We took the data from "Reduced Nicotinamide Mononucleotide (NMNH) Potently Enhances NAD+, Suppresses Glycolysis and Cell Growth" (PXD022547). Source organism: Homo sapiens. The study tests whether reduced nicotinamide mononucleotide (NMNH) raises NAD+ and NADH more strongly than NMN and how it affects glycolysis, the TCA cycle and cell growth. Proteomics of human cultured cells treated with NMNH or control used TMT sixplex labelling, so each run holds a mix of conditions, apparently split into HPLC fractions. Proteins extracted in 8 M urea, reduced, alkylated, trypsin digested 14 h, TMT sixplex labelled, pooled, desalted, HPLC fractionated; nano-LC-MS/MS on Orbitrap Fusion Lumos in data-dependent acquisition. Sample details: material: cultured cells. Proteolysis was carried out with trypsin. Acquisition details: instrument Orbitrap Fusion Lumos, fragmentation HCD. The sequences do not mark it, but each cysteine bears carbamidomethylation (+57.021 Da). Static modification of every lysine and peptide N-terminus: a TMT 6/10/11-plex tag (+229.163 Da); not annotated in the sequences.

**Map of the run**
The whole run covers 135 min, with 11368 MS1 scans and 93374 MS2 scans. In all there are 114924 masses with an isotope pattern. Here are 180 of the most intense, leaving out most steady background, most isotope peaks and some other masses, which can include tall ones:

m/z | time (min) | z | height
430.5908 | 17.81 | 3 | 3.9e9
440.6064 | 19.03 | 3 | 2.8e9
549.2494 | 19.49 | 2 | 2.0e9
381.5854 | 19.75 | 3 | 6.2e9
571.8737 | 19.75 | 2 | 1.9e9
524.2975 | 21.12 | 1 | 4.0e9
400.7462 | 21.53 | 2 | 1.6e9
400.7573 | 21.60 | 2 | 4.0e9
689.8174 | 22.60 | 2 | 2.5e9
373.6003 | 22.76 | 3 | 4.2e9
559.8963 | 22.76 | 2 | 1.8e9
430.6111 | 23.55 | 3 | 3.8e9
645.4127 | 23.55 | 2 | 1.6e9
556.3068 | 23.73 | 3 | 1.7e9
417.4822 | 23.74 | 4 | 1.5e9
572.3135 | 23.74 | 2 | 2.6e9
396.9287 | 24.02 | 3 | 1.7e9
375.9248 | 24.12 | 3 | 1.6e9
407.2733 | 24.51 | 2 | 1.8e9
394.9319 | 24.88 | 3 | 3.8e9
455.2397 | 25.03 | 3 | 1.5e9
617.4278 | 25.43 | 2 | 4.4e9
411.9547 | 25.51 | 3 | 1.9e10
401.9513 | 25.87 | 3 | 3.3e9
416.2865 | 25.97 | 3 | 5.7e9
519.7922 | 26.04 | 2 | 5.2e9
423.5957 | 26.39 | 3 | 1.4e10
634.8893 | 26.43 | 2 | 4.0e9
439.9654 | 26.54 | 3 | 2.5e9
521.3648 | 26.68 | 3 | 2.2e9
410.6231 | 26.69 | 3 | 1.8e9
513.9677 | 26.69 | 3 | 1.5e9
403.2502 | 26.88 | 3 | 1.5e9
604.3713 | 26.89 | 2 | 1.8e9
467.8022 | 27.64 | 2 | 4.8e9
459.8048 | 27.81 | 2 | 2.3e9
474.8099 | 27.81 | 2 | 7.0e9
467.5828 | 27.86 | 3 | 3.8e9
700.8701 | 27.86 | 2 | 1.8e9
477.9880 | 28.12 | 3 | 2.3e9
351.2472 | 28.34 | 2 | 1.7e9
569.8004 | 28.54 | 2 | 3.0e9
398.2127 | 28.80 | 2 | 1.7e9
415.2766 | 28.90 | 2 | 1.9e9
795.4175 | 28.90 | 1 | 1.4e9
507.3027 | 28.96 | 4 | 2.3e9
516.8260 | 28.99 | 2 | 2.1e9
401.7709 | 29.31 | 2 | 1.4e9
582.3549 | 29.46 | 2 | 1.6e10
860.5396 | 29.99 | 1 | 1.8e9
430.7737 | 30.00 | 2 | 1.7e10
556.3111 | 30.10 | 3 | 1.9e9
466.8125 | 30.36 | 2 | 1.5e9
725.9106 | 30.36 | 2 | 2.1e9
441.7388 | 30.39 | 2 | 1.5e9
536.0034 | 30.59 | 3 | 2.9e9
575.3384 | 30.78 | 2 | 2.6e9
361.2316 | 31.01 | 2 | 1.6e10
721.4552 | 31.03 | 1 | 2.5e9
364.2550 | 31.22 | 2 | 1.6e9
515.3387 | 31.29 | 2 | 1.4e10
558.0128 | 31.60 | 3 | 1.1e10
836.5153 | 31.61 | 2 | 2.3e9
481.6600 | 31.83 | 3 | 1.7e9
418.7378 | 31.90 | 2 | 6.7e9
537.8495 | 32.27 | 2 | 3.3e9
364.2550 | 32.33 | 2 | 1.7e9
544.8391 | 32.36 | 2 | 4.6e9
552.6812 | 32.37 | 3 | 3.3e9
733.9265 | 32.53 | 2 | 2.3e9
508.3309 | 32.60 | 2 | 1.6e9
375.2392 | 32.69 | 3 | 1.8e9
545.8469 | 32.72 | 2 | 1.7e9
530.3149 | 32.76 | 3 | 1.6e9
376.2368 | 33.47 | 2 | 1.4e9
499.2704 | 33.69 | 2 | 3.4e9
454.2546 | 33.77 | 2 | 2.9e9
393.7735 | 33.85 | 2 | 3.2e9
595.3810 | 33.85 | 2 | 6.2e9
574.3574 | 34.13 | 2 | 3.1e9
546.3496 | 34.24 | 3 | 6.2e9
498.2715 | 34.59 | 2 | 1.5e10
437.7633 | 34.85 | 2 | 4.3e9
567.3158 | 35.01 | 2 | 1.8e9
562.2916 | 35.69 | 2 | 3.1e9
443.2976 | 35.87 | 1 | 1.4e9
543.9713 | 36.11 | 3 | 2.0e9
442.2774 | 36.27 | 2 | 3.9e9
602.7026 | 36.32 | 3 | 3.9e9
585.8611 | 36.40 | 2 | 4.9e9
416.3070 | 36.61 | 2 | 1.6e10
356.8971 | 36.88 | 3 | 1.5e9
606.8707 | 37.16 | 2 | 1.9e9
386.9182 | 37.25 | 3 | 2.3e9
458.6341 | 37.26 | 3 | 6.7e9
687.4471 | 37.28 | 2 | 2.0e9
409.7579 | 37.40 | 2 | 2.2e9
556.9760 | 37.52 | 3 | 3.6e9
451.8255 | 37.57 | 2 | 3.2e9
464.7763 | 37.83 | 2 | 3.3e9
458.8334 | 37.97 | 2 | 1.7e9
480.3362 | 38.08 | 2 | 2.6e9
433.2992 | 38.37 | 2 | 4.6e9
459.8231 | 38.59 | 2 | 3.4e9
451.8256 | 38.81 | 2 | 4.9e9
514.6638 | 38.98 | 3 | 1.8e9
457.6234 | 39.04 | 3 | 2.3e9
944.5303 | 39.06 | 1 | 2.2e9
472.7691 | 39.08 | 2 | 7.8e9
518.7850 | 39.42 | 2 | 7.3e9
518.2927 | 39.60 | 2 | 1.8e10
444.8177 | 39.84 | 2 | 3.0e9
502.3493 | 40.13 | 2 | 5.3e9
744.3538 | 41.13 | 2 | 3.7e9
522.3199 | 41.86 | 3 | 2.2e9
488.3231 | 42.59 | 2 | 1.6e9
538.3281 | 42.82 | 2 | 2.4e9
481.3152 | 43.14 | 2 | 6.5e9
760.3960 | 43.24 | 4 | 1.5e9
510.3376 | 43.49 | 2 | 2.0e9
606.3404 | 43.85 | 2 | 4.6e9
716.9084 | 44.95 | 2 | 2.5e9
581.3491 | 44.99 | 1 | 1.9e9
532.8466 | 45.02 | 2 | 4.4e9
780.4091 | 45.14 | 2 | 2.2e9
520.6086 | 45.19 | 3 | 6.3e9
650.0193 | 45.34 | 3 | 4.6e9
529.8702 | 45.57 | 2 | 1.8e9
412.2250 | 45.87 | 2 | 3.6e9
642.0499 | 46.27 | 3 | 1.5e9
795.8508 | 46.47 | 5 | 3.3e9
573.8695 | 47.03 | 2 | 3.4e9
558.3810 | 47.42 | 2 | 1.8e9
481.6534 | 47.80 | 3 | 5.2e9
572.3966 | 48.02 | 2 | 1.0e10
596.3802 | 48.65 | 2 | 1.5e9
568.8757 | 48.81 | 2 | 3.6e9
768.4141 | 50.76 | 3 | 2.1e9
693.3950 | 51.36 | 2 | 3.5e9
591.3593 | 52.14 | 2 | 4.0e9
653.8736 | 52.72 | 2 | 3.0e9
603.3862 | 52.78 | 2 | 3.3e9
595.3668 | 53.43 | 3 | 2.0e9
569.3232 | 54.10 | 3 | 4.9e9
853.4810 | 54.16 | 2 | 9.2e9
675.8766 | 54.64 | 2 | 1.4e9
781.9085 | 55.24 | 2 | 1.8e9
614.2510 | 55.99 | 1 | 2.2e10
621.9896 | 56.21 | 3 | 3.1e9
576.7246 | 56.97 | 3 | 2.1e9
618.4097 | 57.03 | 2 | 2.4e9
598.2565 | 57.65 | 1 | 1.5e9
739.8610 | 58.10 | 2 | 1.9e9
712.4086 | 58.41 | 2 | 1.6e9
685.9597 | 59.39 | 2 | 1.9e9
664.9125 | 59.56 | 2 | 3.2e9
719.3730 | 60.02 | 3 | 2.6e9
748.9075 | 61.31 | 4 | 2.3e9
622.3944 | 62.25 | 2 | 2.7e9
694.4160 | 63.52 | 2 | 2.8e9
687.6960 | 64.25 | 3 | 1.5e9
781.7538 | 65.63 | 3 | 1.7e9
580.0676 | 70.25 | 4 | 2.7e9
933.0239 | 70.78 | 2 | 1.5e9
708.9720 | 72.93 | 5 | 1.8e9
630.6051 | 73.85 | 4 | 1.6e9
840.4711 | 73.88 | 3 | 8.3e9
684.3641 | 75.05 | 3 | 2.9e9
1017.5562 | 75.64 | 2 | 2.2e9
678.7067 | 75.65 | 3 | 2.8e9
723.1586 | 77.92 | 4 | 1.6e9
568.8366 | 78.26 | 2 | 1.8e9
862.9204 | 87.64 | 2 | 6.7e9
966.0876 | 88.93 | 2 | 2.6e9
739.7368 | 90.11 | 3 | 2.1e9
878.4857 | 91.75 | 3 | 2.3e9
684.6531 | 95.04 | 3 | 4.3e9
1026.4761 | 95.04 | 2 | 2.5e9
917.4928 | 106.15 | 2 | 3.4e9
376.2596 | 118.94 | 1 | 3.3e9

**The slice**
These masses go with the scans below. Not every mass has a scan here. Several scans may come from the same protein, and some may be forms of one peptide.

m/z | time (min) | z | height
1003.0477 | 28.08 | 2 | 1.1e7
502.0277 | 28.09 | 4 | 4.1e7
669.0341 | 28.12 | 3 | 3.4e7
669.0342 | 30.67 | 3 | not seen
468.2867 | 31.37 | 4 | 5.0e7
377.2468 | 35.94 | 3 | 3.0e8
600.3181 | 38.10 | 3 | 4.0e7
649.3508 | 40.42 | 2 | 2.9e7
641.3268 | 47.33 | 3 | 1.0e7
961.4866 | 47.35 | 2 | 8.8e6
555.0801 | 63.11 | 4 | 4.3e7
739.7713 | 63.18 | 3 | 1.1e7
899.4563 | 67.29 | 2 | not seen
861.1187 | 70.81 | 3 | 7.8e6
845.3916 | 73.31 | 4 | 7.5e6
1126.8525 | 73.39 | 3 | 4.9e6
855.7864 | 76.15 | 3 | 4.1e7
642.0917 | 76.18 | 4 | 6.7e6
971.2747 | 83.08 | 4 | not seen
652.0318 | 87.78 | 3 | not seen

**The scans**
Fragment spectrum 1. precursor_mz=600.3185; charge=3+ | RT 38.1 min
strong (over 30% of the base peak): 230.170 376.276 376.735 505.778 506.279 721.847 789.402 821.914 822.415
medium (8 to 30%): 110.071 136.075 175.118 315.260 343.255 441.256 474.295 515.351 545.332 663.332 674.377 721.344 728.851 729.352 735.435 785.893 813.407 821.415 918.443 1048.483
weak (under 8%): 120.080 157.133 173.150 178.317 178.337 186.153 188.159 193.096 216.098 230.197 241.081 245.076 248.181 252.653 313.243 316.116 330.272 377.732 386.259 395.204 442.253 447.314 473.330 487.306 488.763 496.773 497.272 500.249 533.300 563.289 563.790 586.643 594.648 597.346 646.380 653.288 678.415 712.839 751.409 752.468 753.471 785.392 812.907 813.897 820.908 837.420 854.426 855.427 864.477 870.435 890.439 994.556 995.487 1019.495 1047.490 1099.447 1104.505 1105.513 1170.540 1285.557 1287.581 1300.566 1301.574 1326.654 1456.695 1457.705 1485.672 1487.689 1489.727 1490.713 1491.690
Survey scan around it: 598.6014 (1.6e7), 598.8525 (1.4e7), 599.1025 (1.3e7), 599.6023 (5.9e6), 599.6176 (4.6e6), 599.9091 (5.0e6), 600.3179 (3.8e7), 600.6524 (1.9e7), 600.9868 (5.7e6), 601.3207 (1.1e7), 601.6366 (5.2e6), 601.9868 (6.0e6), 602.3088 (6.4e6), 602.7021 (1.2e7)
Sequence: LMAEDEEGYRK
Match confidence: 99%
Peak assignments: 136.08 -> Imm-Y, 230.17 -> cleaved tag, 315.26 -> a1+, 316.12 -> int(AED), 343.26 -> b1+, 376.28 -> y1+, 376.74 -> y4++, 441.26 -> y5++, 474.30 -> b2+, 496.77 -> y6-H2O++, 497.27 -> y6-H2O++ M+1, 505.78 -> y6++, 506.28 -> y6++ M+1, 515.35 -> y2-NH3+, 545.33 -> b3+, 563.29 -> y7++, 594.65 -> precursor-NH3+++, 646.38 -> a4+, 663.33 -> y9++, 674.38 -> b4+, 678.42 -> y3-NH3+, 728.85 -> y10++, 735.44 -> y4-NH3+, 752.47 -> y4+, 789.40 -> b5+, 864.48 -> y5-NH3+, 918.44 -> b6+, 1019.50 -> a7+, 1047.49 -> b7+, 1104.51 -> b8+, 1105.51 -> b8+ M+1, 1456.70 -> y10+, 1457.71 -> y10+ M+1

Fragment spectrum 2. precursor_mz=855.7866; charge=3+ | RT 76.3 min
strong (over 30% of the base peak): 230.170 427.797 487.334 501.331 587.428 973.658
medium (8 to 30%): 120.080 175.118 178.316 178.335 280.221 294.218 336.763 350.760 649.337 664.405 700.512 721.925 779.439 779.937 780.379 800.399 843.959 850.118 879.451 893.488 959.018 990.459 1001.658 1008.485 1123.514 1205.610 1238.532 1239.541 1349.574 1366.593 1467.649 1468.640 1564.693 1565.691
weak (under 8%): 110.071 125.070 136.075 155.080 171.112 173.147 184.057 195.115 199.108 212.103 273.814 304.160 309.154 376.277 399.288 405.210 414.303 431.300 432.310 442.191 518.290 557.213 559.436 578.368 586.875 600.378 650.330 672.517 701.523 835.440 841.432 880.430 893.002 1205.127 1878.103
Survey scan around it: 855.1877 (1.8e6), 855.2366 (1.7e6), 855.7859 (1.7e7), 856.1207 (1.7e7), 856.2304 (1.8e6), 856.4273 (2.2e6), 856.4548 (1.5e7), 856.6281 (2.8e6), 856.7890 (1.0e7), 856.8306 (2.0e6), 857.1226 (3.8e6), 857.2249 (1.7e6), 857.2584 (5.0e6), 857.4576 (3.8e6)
Sequence: KLPGFPTQDDEVMMLTER
Match confidence: 99%
Peak assignments: 120.08 -> Imm-F, 155.08 -> int(PG), 171.11 -> int(PT-CO), 175.12 -> y1+, 199.11 -> int(PT), 230.17 -> cleaved tag, 294.22 -> b1++, 304.16 -> y2+, 350.76 -> b2++, 399.29 -> b3++, 405.21 -> y3+, 427.80 -> b4++, 442.19 -> int(PTQD), 501.33 -> b5++, 518.29 -> y4+, 559.44 -> a1+, 587.43 -> b1+, 600.38 -> b7++, 649.34 -> y5+, 664.41 -> b8++, 672.52 -> a2+, 700.51 -> b2+, 721.93 -> b9++, 779.44 -> b10++, 779.94 -> b10++ M+1, 780.38 -> y6+, 835.44 -> b11-NH3++, 843.96 -> b11++, 850.12 -> precursor-NH3+++, 879.45 -> y7+, 893.49 -> b12++, 959.02 -> b13++, 973.66 -> a5+, 990.46 -> y8-H2O+, 1001.66 -> b5+, 1008.49 -> y8+, 1123.51 -> y9+, 1238.53 -> y10+, 1239.54 -> y10+ M+1, 1349.57 -> y11-NH3+, 1366.59 -> y11+, 1467.65 -> y12+, 1468.64 -> y12+ M+1, 1564.69 -> y13+, 1565.69 -> y13+ M+1

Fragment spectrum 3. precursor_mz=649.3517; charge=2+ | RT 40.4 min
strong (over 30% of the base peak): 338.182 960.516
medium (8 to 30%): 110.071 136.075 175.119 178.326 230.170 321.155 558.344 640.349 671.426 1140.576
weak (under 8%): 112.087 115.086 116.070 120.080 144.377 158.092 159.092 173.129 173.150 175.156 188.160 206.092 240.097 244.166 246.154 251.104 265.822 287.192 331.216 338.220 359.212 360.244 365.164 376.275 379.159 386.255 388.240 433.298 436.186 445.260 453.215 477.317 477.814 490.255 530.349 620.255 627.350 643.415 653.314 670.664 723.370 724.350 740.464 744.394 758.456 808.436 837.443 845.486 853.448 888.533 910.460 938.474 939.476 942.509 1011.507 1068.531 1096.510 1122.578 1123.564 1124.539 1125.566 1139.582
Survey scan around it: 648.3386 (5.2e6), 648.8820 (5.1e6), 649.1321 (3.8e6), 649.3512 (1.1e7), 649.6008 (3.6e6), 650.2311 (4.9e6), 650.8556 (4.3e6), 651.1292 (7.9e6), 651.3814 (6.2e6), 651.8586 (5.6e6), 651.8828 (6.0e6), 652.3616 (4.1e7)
Sequence: GTGLLSSDYR
Match confidence: 99%
Peak assignments: 112.09 -> Imm-R-NH3, 136.08 -> Imm-Y, 158.09 -> y1-NH3+, 175.12 -> y1+, 230.17 -> cleaved tag, 287.19 -> b1+, 321.16 -> y2-NH3+, 338.18 -> y2+, 360.24 -> a2+, 388.24 -> b2+, 436.19 -> y3-NH3+, 445.26 -> b3+, 530.35 -> a4+, 558.34 -> b4+, 640.35 -> precursor-H2O++, 671.43 -> b5+, 758.46 -> b6+, 845.49 -> b7+, 853.45 -> y7+, 910.46 -> y8+, 942.51 -> b8-H2O+, 960.52 -> b8+, 1011.51 -> y9+

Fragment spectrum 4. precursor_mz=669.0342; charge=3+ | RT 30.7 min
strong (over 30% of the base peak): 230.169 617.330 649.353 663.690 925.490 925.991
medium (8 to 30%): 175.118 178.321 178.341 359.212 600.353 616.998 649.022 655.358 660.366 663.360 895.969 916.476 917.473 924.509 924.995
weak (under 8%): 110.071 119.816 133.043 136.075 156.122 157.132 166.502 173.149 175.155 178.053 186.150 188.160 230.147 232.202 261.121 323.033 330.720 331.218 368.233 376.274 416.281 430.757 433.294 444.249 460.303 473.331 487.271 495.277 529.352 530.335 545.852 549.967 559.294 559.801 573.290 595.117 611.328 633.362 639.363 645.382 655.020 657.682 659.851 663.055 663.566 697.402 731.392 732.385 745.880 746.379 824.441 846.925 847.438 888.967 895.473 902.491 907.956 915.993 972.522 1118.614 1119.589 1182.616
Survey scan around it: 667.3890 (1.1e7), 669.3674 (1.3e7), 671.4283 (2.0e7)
Sequence: EQLMREEAEQKR
Match confidence: 90%
Peak assignments: 175.12 -> y1+, 230.17 -> cleaved tag, 330.72 -> y3++, 331.22 -> a1+, 359.21 -> b1+, 430.76 -> y5++, 444.25 -> b5++, 487.27 -> b2+, 495.28 -> y6++, 559.80 -> y7++, 573.29 -> b7++, 600.35 -> b3+, 663.36 -> precursor-NH3+++, 731.39 -> b4+, 915.99 -> b11++, 972.52 -> y6-NH3+

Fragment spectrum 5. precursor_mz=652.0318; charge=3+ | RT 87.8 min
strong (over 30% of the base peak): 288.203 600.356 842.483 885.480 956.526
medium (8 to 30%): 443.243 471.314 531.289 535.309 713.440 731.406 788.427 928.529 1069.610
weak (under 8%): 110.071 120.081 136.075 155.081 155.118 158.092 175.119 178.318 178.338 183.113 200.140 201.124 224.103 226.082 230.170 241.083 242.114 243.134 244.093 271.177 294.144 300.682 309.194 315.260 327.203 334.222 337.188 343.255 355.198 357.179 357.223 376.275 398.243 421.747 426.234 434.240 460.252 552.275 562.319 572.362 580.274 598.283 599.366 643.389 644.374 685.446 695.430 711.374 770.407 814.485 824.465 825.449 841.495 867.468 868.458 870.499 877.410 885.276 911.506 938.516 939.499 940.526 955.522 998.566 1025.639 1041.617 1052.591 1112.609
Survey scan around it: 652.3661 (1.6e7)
Sequence: IQELENLPGSLAGDLR
Match confidence: 99%
Peak assignments: 155.08 -> int(PG), 158.09 -> y1-NH3+, 175.12 -> y1+, 183.11 -> int(SL-H2O), 201.12 -> int(SL), 224.10 -> int(PGS-H2O), 226.08 -> int(EN-H2O), 230.17 -> cleaved tag, 242.11 -> int(PGS), 243.13 -> int(EL), 244.09 -> int(EN), 271.18 -> y2-NH3+, 288.20 -> y2+, 315.26 -> a1+, 343.26 -> b1+, 355.20 -> int(LPGS), 357.18 -> int(LEN), 426.23 -> int(PGSLA), 434.24 -> y9-H2O++, 443.24 -> y9++, 460.25 -> y4+, 471.31 -> b2+, 531.29 -> y5+, 572.36 -> a3+, 600.36 -> b3+, 644.37 -> y6+, 685.45 -> a4+, 695.43 -> b4-H2O+, 713.44 -> b4+, 731.41 -> y7+, 788.43 -> y8+, 814.49 -> a5+, 824.47 -> b5-H2O+, 842.48 -> b5+, 867.47 -> y9-H2O+, 868.46 -> y9-NH3+, 885.48 -> y9+, 928.53 -> a6+, 938.52 -> b6-H2O+, 939.50 -> b6-NH3+, 956.53 -> b6+, 998.57 -> y10+, 1041.62 -> a7+, 1052.59 -> b7-NH3+, 1069.61 -> b7+, 1112.61 -> y11+

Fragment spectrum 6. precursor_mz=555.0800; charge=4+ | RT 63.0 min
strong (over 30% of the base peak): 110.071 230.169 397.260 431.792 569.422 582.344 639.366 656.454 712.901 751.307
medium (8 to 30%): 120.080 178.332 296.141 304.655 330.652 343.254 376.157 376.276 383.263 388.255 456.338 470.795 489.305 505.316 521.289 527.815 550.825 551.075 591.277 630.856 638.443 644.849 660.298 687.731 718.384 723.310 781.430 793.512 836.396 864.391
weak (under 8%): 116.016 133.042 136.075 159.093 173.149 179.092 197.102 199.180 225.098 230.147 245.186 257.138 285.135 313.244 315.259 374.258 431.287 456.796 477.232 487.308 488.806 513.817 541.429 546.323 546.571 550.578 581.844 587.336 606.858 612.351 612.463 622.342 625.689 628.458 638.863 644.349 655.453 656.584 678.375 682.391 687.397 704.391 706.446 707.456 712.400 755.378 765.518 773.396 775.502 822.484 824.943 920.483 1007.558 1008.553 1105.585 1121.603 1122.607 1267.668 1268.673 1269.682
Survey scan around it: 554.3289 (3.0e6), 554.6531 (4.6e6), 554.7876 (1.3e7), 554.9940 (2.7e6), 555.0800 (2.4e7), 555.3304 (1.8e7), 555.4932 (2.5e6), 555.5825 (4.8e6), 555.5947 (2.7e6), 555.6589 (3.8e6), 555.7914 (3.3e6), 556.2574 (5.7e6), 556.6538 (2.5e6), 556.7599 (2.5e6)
Sequence: ILLSHFNWDKEK
Match confidence: 99%
Peak assignments: 110.07 -> Imm-H, 120.08 -> Imm-F, 159.09 -> Imm-W, 197.10 -> int(SH-CO), 225.10 -> int(SH), 230.17 -> cleaved tag, 257.14 -> int(HF-CO), 285.14 -> int(HF), 315.26 -> a1+, 343.25 -> b1+, 376.28 -> y1+, 388.26 -> b5-H2O++, 397.26 -> b5++, 431.79 -> y3++, 456.34 -> b2+, 470.80 -> b6++, 487.31 -> y2-H2O+, 489.31 -> y4++, 505.32 -> y2+, 521.29 -> y8+++, 527.82 -> b7++, 541.43 -> a3+, 550.58 -> precursor-H2O++++, 550.83 -> precursor-NH3++++, 551.08 -> precursor-NH3++++ M+1, 569.42 -> b3+, 582.34 -> y5++, 625.69 -> y11+++, 628.46 -> a4+, 630.86 -> y6-NH3++, 638.44 -> b4-H2O+, 639.37 -> y6++, 656.45 -> b4+, 678.38 -> b9++, 704.39 -> y7-NH3++, 712.90 -> y7++, 765.52 -> a5+, 775.50 -> b5-H2O+, 781.43 -> y8++, 793.51 -> b5+, 824.94 -> y9++

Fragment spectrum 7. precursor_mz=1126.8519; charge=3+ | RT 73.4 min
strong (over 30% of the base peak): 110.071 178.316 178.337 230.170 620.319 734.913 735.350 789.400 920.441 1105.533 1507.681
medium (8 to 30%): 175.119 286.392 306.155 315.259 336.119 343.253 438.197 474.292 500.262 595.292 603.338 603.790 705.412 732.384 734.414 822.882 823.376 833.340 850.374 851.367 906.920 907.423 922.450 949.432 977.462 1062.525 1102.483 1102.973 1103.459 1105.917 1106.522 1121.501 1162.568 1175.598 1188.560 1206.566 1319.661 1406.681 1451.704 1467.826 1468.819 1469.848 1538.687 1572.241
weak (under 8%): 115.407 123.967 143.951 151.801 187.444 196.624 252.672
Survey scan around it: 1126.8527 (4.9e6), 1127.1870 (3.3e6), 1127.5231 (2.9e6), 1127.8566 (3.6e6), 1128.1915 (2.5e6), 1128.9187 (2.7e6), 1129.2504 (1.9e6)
Sequence: IMEEGMGQTISCPAHGCDILVDDNTVMR
Match confidence: 99%
Peak assignments: 110.07 -> Imm-H, 175.12 -> y1+, 230.17 -> cleaved tag, 306.16 -> y2+, 315.26 -> a1+, 343.25 -> b1+, 474.29 -> b2+, 603.34 -> b3+, 620.32 -> y5+, 732.38 -> b4+, 735.35 -> y6+, 789.40 -> b5+, 822.88 -> y14++, 823.38 -> y14++ M+1, 833.34 -> y7-NH3+, 850.37 -> y7+, 906.92 -> y16++, 907.42 -> y16++ M+1, 920.44 -> b6+, 949.43 -> y8+, 977.46 -> b7+, 1062.53 -> y9+, 1102.48 -> b18++, 1105.53 -> b8+, 1175.60 -> y10+, 1188.56 -> b9-H2O+, 1206.57 -> b9+, 1319.66 -> b10+, 1406.68 -> b11+, 1507.68 -> y13+

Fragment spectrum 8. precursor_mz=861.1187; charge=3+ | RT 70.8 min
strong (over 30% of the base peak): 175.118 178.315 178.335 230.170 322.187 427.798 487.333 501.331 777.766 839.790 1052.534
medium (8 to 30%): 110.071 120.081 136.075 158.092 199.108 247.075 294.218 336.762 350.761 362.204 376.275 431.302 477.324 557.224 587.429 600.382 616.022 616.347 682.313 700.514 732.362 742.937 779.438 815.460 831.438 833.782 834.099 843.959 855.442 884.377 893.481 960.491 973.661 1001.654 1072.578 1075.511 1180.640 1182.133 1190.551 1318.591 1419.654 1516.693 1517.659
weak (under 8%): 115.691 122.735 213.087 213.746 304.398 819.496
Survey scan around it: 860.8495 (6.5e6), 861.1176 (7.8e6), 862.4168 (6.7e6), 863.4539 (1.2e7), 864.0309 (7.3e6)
Compared with scan 2, this peptide measures about 16.00 Da heavier. Shared peaks include scan 2's b2++, b4++, b5+, b5++, b7++, b10++, b11++ and y1+.
Sequence: KLPGFPTQDDEVM[Oxidation]MLTER
Match confidence: 50%
Other possibilities: KLPGFPTQDDEVMM[Oxidation]LTER (50%)
These differ only in where the modification sits.
Peak assignments (first sequence): 120.08 -> Imm-F, 158.09 -> y1-NH3+, 175.12 -> y1+, 230.17 -> cleaved tag, 294.22 -> b1++, 350.76 -> b2++, 427.80 -> b4++, 501.33 -> b5++, 557.22 -> int(PTQDD), 587.43 -> b1+, 600.38 -> b7++, 700.51 -> b2+, 779.44 -> b10++, 831.44 -> y7-CH4SO+, 839.79 -> precursor-CH4SO+++, 843.96 -> b11++, 855.44 -> precursor-NH3+++, 884.38 -> y15-NH3++, 973.66 -> a5+, 1001.65 -> b5+, 1075.51 -> y9-CH4SO+, 1318.59 -> y11-CH4SO+, 1516.69 -> y13-CH4SO+

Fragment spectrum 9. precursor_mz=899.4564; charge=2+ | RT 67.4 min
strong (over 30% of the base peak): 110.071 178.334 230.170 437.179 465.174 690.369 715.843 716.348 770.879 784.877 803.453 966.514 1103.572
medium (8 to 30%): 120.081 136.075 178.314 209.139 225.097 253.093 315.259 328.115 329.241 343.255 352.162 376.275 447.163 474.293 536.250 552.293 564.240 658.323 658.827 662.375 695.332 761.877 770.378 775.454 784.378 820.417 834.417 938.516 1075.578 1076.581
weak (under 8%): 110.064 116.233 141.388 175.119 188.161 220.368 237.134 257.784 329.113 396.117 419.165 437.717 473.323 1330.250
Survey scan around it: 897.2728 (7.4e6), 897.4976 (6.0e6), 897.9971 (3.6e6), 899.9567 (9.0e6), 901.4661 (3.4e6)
Sequence: LMSELYHPDDHVL
Match confidence: 99%
Peak assignments: 110.07 -> Imm-H, 136.08 -> Imm-Y, 209.14 -> int(HV-CO), 225.10 -> int(DH-CO), 230.17 -> cleaved tag, 237.13 -> int(HV), 253.09 -> int(DH), 315.26 -> a1+, 328.12 -> int(PDD), 343.26 -> b1+, 352.16 -> int(DHV), 465.17 -> int(HPDD), 474.29 -> b2+, 552.29 -> b7++, 564.24 -> int(PDDHV), 658.32 -> b9++, 658.83 -> b9++ M+1, 662.38 -> a4+, 690.37 -> b4+, 695.33 -> y6+, 715.84 -> b10++, 716.35 -> b10++ M+1, 775.45 -> a5+, 784.38 -> b11++, 803.45 -> b5+, 938.52 -> a6+, 966.51 -> b6+, 1075.58 -> a7+, 1103.57 -> b7+

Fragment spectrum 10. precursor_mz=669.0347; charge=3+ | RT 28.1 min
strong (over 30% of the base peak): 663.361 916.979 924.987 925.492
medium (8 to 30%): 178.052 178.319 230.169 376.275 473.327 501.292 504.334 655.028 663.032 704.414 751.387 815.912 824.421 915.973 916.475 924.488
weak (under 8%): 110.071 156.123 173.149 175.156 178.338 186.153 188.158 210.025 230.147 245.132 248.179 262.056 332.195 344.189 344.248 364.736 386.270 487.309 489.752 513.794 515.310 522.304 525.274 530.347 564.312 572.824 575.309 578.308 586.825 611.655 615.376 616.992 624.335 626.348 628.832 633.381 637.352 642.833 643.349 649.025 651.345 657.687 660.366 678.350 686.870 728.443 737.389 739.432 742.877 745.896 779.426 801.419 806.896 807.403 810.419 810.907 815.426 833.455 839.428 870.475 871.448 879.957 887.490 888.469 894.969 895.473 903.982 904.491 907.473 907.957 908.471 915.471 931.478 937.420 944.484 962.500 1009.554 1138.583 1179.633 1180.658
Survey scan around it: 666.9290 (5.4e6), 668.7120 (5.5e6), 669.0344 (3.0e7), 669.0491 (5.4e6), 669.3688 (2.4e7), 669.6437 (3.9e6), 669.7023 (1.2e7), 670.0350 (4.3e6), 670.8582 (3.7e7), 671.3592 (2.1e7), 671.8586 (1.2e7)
Sequence: REQLMREEAEQK
Match confidence: 99%
Peak assignments: 230.17 -> cleaved tag, 376.28 -> y1+, 386.27 -> b1+, 504.33 -> y2+, 513.79 -> b6-NH3++, 515.31 -> b2+, 522.30 -> b6++, 578.31 -> b7-NH3++, 586.83 -> b7++, 615.38 -> a3+, 626.35 -> b3-NH3+, 633.38 -> y3+, 642.83 -> b8-NH3++, 651.35 -> b8++, 663.03 -> precursor-H2O+++, 663.36 -> precursor-NH3+++, 678.35 -> b9-NH3++, 686.87 -> b9++, 704.41 -> y4+, 737.39 -> y10-NH3++, 739.43 -> b4-NH3+, 742.88 -> b10-NH3++, 745.90 -> y10++, 751.39 -> b10++, 801.42 -> y11-H2O++, 806.90 -> b11-NH3++, 807.40 -> b11-NH3++ M+1, 810.42 -> y11++, 833.46 -> y5+, 870.48 -> b5-NH3+, 887.49 -> b5+, 944.48 -> y6-H2O+, 962.50 -> y6+

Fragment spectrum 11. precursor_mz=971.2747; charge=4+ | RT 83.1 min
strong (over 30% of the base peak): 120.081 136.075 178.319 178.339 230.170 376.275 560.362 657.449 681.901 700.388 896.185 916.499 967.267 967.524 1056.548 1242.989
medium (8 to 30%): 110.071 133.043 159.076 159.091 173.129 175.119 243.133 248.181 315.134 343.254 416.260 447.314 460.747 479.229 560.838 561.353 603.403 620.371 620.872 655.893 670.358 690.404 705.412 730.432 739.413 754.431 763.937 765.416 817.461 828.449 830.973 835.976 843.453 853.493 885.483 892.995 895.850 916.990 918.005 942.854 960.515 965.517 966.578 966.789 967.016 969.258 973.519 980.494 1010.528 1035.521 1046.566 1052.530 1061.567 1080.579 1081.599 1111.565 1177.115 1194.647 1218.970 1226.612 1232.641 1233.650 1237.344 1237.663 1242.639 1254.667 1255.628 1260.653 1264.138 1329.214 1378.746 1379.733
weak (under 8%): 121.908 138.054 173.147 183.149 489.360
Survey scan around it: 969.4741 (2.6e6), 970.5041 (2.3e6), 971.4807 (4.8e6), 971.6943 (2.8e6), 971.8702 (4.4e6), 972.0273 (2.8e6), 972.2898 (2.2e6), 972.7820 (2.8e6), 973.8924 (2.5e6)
Sequence: LNQDQLDAVSKYQEVTNN[Deamidated]LEFAKELQR
Match confidence: 60%
Peak assignments: 120.08 -> Imm-F, 136.08 -> Imm-Y, 175.12 -> y1+, 230.17 -> cleaved tag, 343.25 -> b1+, 416.26 -> y3+, 560.84 -> y7++, 681.90 -> y9++, 700.39 -> b4+, 705.41 -> int(EFAK), 739.41 -> y10++, 828.45 -> b5+, 835.98 -> b11++, 942.85 -> y20+++, 966.79 -> precursor-H2O++++, 967.02 -> precursor-NH3++++, 967.27 -> precursor-NH3++++ M+1, 967.52 -> precursor-NH3++++ M+2, 1056.55 -> b7+, 1061.57 -> y23+++, 1260.65 -> b18++

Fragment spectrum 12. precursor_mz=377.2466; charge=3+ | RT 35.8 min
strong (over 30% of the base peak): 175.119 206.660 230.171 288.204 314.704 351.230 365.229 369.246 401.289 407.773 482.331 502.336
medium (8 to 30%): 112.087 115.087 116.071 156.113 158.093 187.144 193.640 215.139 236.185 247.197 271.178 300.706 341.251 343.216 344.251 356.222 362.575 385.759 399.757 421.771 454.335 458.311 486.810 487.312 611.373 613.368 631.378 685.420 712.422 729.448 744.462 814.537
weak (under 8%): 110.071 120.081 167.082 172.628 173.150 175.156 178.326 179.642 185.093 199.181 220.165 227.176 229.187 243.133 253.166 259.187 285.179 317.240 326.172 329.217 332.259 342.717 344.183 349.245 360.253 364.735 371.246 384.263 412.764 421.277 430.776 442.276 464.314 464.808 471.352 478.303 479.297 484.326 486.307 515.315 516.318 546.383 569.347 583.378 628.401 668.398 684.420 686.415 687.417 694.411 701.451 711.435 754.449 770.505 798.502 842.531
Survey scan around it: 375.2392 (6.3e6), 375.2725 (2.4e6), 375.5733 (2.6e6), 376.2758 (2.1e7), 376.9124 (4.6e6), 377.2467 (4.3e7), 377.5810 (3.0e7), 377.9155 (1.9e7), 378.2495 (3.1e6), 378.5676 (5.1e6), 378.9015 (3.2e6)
Sequence: no reliable match

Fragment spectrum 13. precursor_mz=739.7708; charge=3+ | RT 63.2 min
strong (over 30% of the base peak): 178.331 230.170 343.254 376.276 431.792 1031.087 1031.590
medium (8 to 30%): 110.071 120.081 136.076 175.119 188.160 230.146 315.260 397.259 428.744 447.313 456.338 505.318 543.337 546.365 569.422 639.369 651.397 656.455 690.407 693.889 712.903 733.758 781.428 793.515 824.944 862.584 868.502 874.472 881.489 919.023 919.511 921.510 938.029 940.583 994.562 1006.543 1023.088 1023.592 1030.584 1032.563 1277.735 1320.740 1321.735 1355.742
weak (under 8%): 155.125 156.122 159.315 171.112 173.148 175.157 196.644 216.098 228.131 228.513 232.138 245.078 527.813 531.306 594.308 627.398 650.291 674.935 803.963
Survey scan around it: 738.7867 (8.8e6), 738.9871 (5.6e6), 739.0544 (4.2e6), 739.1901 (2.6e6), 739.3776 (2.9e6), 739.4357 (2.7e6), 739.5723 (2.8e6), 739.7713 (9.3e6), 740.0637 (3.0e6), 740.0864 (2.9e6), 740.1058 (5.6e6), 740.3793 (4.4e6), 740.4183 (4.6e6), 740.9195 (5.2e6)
Same neutral mass as scan 6, in a different charge state and at about the same time. Recurring here: scan 6's b7++, y1+, y2+, y3++, y6++, y7++, y8++ and y9++.
Sequence: ILLSHFNWDKEK
Match confidence: 99%
Peak assignments: 110.07 -> Imm-H, 120.08 -> Imm-F, 230.17 -> cleaved tag, 315.26 -> a1+, 343.25 -> b1+, 376.28 -> y1+, 397.26 -> b5++, 431.79 -> y3++, 456.34 -> b2+, 505.32 -> y2+, 527.81 -> b7++, 569.42 -> b3+, 639.37 -> y6++, 656.46 -> b4+, 712.90 -> y7++, 781.43 -> y8++, 793.52 -> b5+, 824.94 -> y9++, 862.58 -> y3+, 881.49 -> y10++, 921.51 -> b11++, 938.03 -> y11++, 940.58 -> b6+, 1277.74 -> y6+, 1355.74 -> b9+

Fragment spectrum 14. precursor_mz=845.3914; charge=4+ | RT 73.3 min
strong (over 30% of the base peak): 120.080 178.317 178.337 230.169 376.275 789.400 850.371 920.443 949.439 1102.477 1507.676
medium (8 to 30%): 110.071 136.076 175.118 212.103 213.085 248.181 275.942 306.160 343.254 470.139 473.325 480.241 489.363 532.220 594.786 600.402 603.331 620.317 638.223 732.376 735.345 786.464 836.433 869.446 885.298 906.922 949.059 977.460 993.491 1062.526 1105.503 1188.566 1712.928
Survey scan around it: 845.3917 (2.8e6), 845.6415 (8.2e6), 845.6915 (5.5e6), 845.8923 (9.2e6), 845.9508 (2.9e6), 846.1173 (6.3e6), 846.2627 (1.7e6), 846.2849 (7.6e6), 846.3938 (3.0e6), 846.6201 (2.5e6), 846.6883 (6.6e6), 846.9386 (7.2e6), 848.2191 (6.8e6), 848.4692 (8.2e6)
The same neutral mass as scan 7, in a different charge state and at about the same time. The peaks in common include scan 7's y2+, y5+, y6+, y7+, y8+, y9+, y13+ and y16++.
Sequence: IMEEGMGQTISCPAHGCDILVDDNTVMR
Match confidence: 99%
Peak assignments: 110.07 -> Imm-H, 175.12 -> y1+, 230.17 -> cleaved tag, 306.16 -> y2+, 343.25 -> b1+, 603.33 -> b3+, 620.32 -> y5+, 732.38 -> b4+, 735.35 -> y6+, 789.40 -> b5+, 850.37 -> y7+, 906.92 -> y16++, 920.44 -> b6+, 949.44 -> y8+, 977.46 -> b7+, 1062.53 -> y9+, 1102.48 -> b18++, 1188.57 -> b9-H2O+, 1507.68 -> y13+

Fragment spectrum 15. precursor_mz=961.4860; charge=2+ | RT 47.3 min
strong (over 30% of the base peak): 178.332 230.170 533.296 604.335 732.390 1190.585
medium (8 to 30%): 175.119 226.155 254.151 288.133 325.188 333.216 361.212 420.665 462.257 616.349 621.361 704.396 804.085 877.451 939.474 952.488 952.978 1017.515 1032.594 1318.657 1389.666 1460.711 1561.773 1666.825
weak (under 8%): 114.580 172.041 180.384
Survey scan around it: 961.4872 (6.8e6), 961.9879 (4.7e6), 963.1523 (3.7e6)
Sequence: MTAAQPSETTVGNMVR
Match confidence: 90%
Peak assignments: 175.12 -> y1+, 230.17 -> cleaved tag, 333.22 -> a1+, 361.21 -> b1+, 462.26 -> b2+, 533.30 -> b3+, 604.34 -> b4+, 704.40 -> a5+, 732.39 -> b5+, 877.45 -> y8+, 952.49 -> precursor-H2O++, 952.98 -> precursor-NH3++, 1190.59 -> y11+, 1318.66 -> y12+, 1389.67 -> y13+, 1460.71 -> y14+, 1561.77 -> y15+

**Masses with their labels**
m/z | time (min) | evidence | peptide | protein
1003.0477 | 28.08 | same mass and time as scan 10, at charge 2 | REQLMREEAEQK | CAPRIN1
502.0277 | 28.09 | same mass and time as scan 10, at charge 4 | REQLMREEAEQK | CAPRIN1
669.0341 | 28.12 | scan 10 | REQLMREEAEQK | CAPRIN1
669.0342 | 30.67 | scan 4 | EQLMREEAEQKR | CAPRIN1
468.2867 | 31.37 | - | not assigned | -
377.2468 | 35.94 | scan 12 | not assigned | -
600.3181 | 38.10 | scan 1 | LMAEDEEGYRK | SMARCA4 (or a close relative)
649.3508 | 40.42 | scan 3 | GTGLLSSDYR | ZC3HAV1
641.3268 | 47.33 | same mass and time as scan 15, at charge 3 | MTAAQPSETTVGNMVR | EIF2B2
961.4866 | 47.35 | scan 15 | MTAAQPSETTVGNMVR | EIF2B2
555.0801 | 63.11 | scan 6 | ILLSHFNWDKEK | ARIH1
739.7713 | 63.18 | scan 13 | ILLSHFNWDKEK | ARIH1
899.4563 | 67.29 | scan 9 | LMSELYHPDDHVL | EIF2B2
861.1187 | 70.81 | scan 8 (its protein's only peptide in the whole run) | KLPGFPTQDDEVM[Oxidation]MLTER (site uncertain) | DDX47 (rests on one peptide)
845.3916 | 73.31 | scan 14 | IMEEGMGQTISCPAHGCDILVDDNTVMR | ARIH1
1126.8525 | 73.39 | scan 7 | IMEEGMGQTISCPAHGCDILVDDNTVMR | ARIH1
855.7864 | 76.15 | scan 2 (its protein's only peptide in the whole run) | KLPGFPTQDDEVMMLTER | DDX47 (rests on one peptide)
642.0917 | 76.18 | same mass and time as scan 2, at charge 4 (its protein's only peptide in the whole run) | KLPGFPTQDDEVMMLTER | DDX47 (rests on one peptide)
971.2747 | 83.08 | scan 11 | LNQDQLDAVSKYQEVTNN[Deamidated]LEFAKELQR (uncertain) | CAPRIN1, if the peptide is right
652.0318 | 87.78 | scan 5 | IQELENLPGSLAGDLR | SMARCA4

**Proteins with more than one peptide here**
- Scans 1 and 5: 2 peptides of SWI/SNF-related matrix-associated actin-dependent regulator of chromatin subfamily A member 4 (SMARCA4, P51532). These scans cover residues 382-397 and 530-540 of its 1647 residues. 1 of the peptides could also come from a close relative.
- Scans 4 and 10: 2 peptides of Caprin-1 (CAPRIN1, Q14444). These scans cover residues 133-145 of its 709 residues. Scan 11 may belong here too.
- Scans 6, 7, 13 and 14: 2 peptides of E3 ubiquitin-protein ligase ARIH1 (ARIH1, Q9Y4X5). These scans cover residues 133-144 and 220-247 of its 557 residues.
- Scans 9 and 15: 2 peptides of Translation initiation factor eIF2B subunit beta (EIF2B2, P49770). These scans cover residues 68-83 and 339-351 of its 351 residues.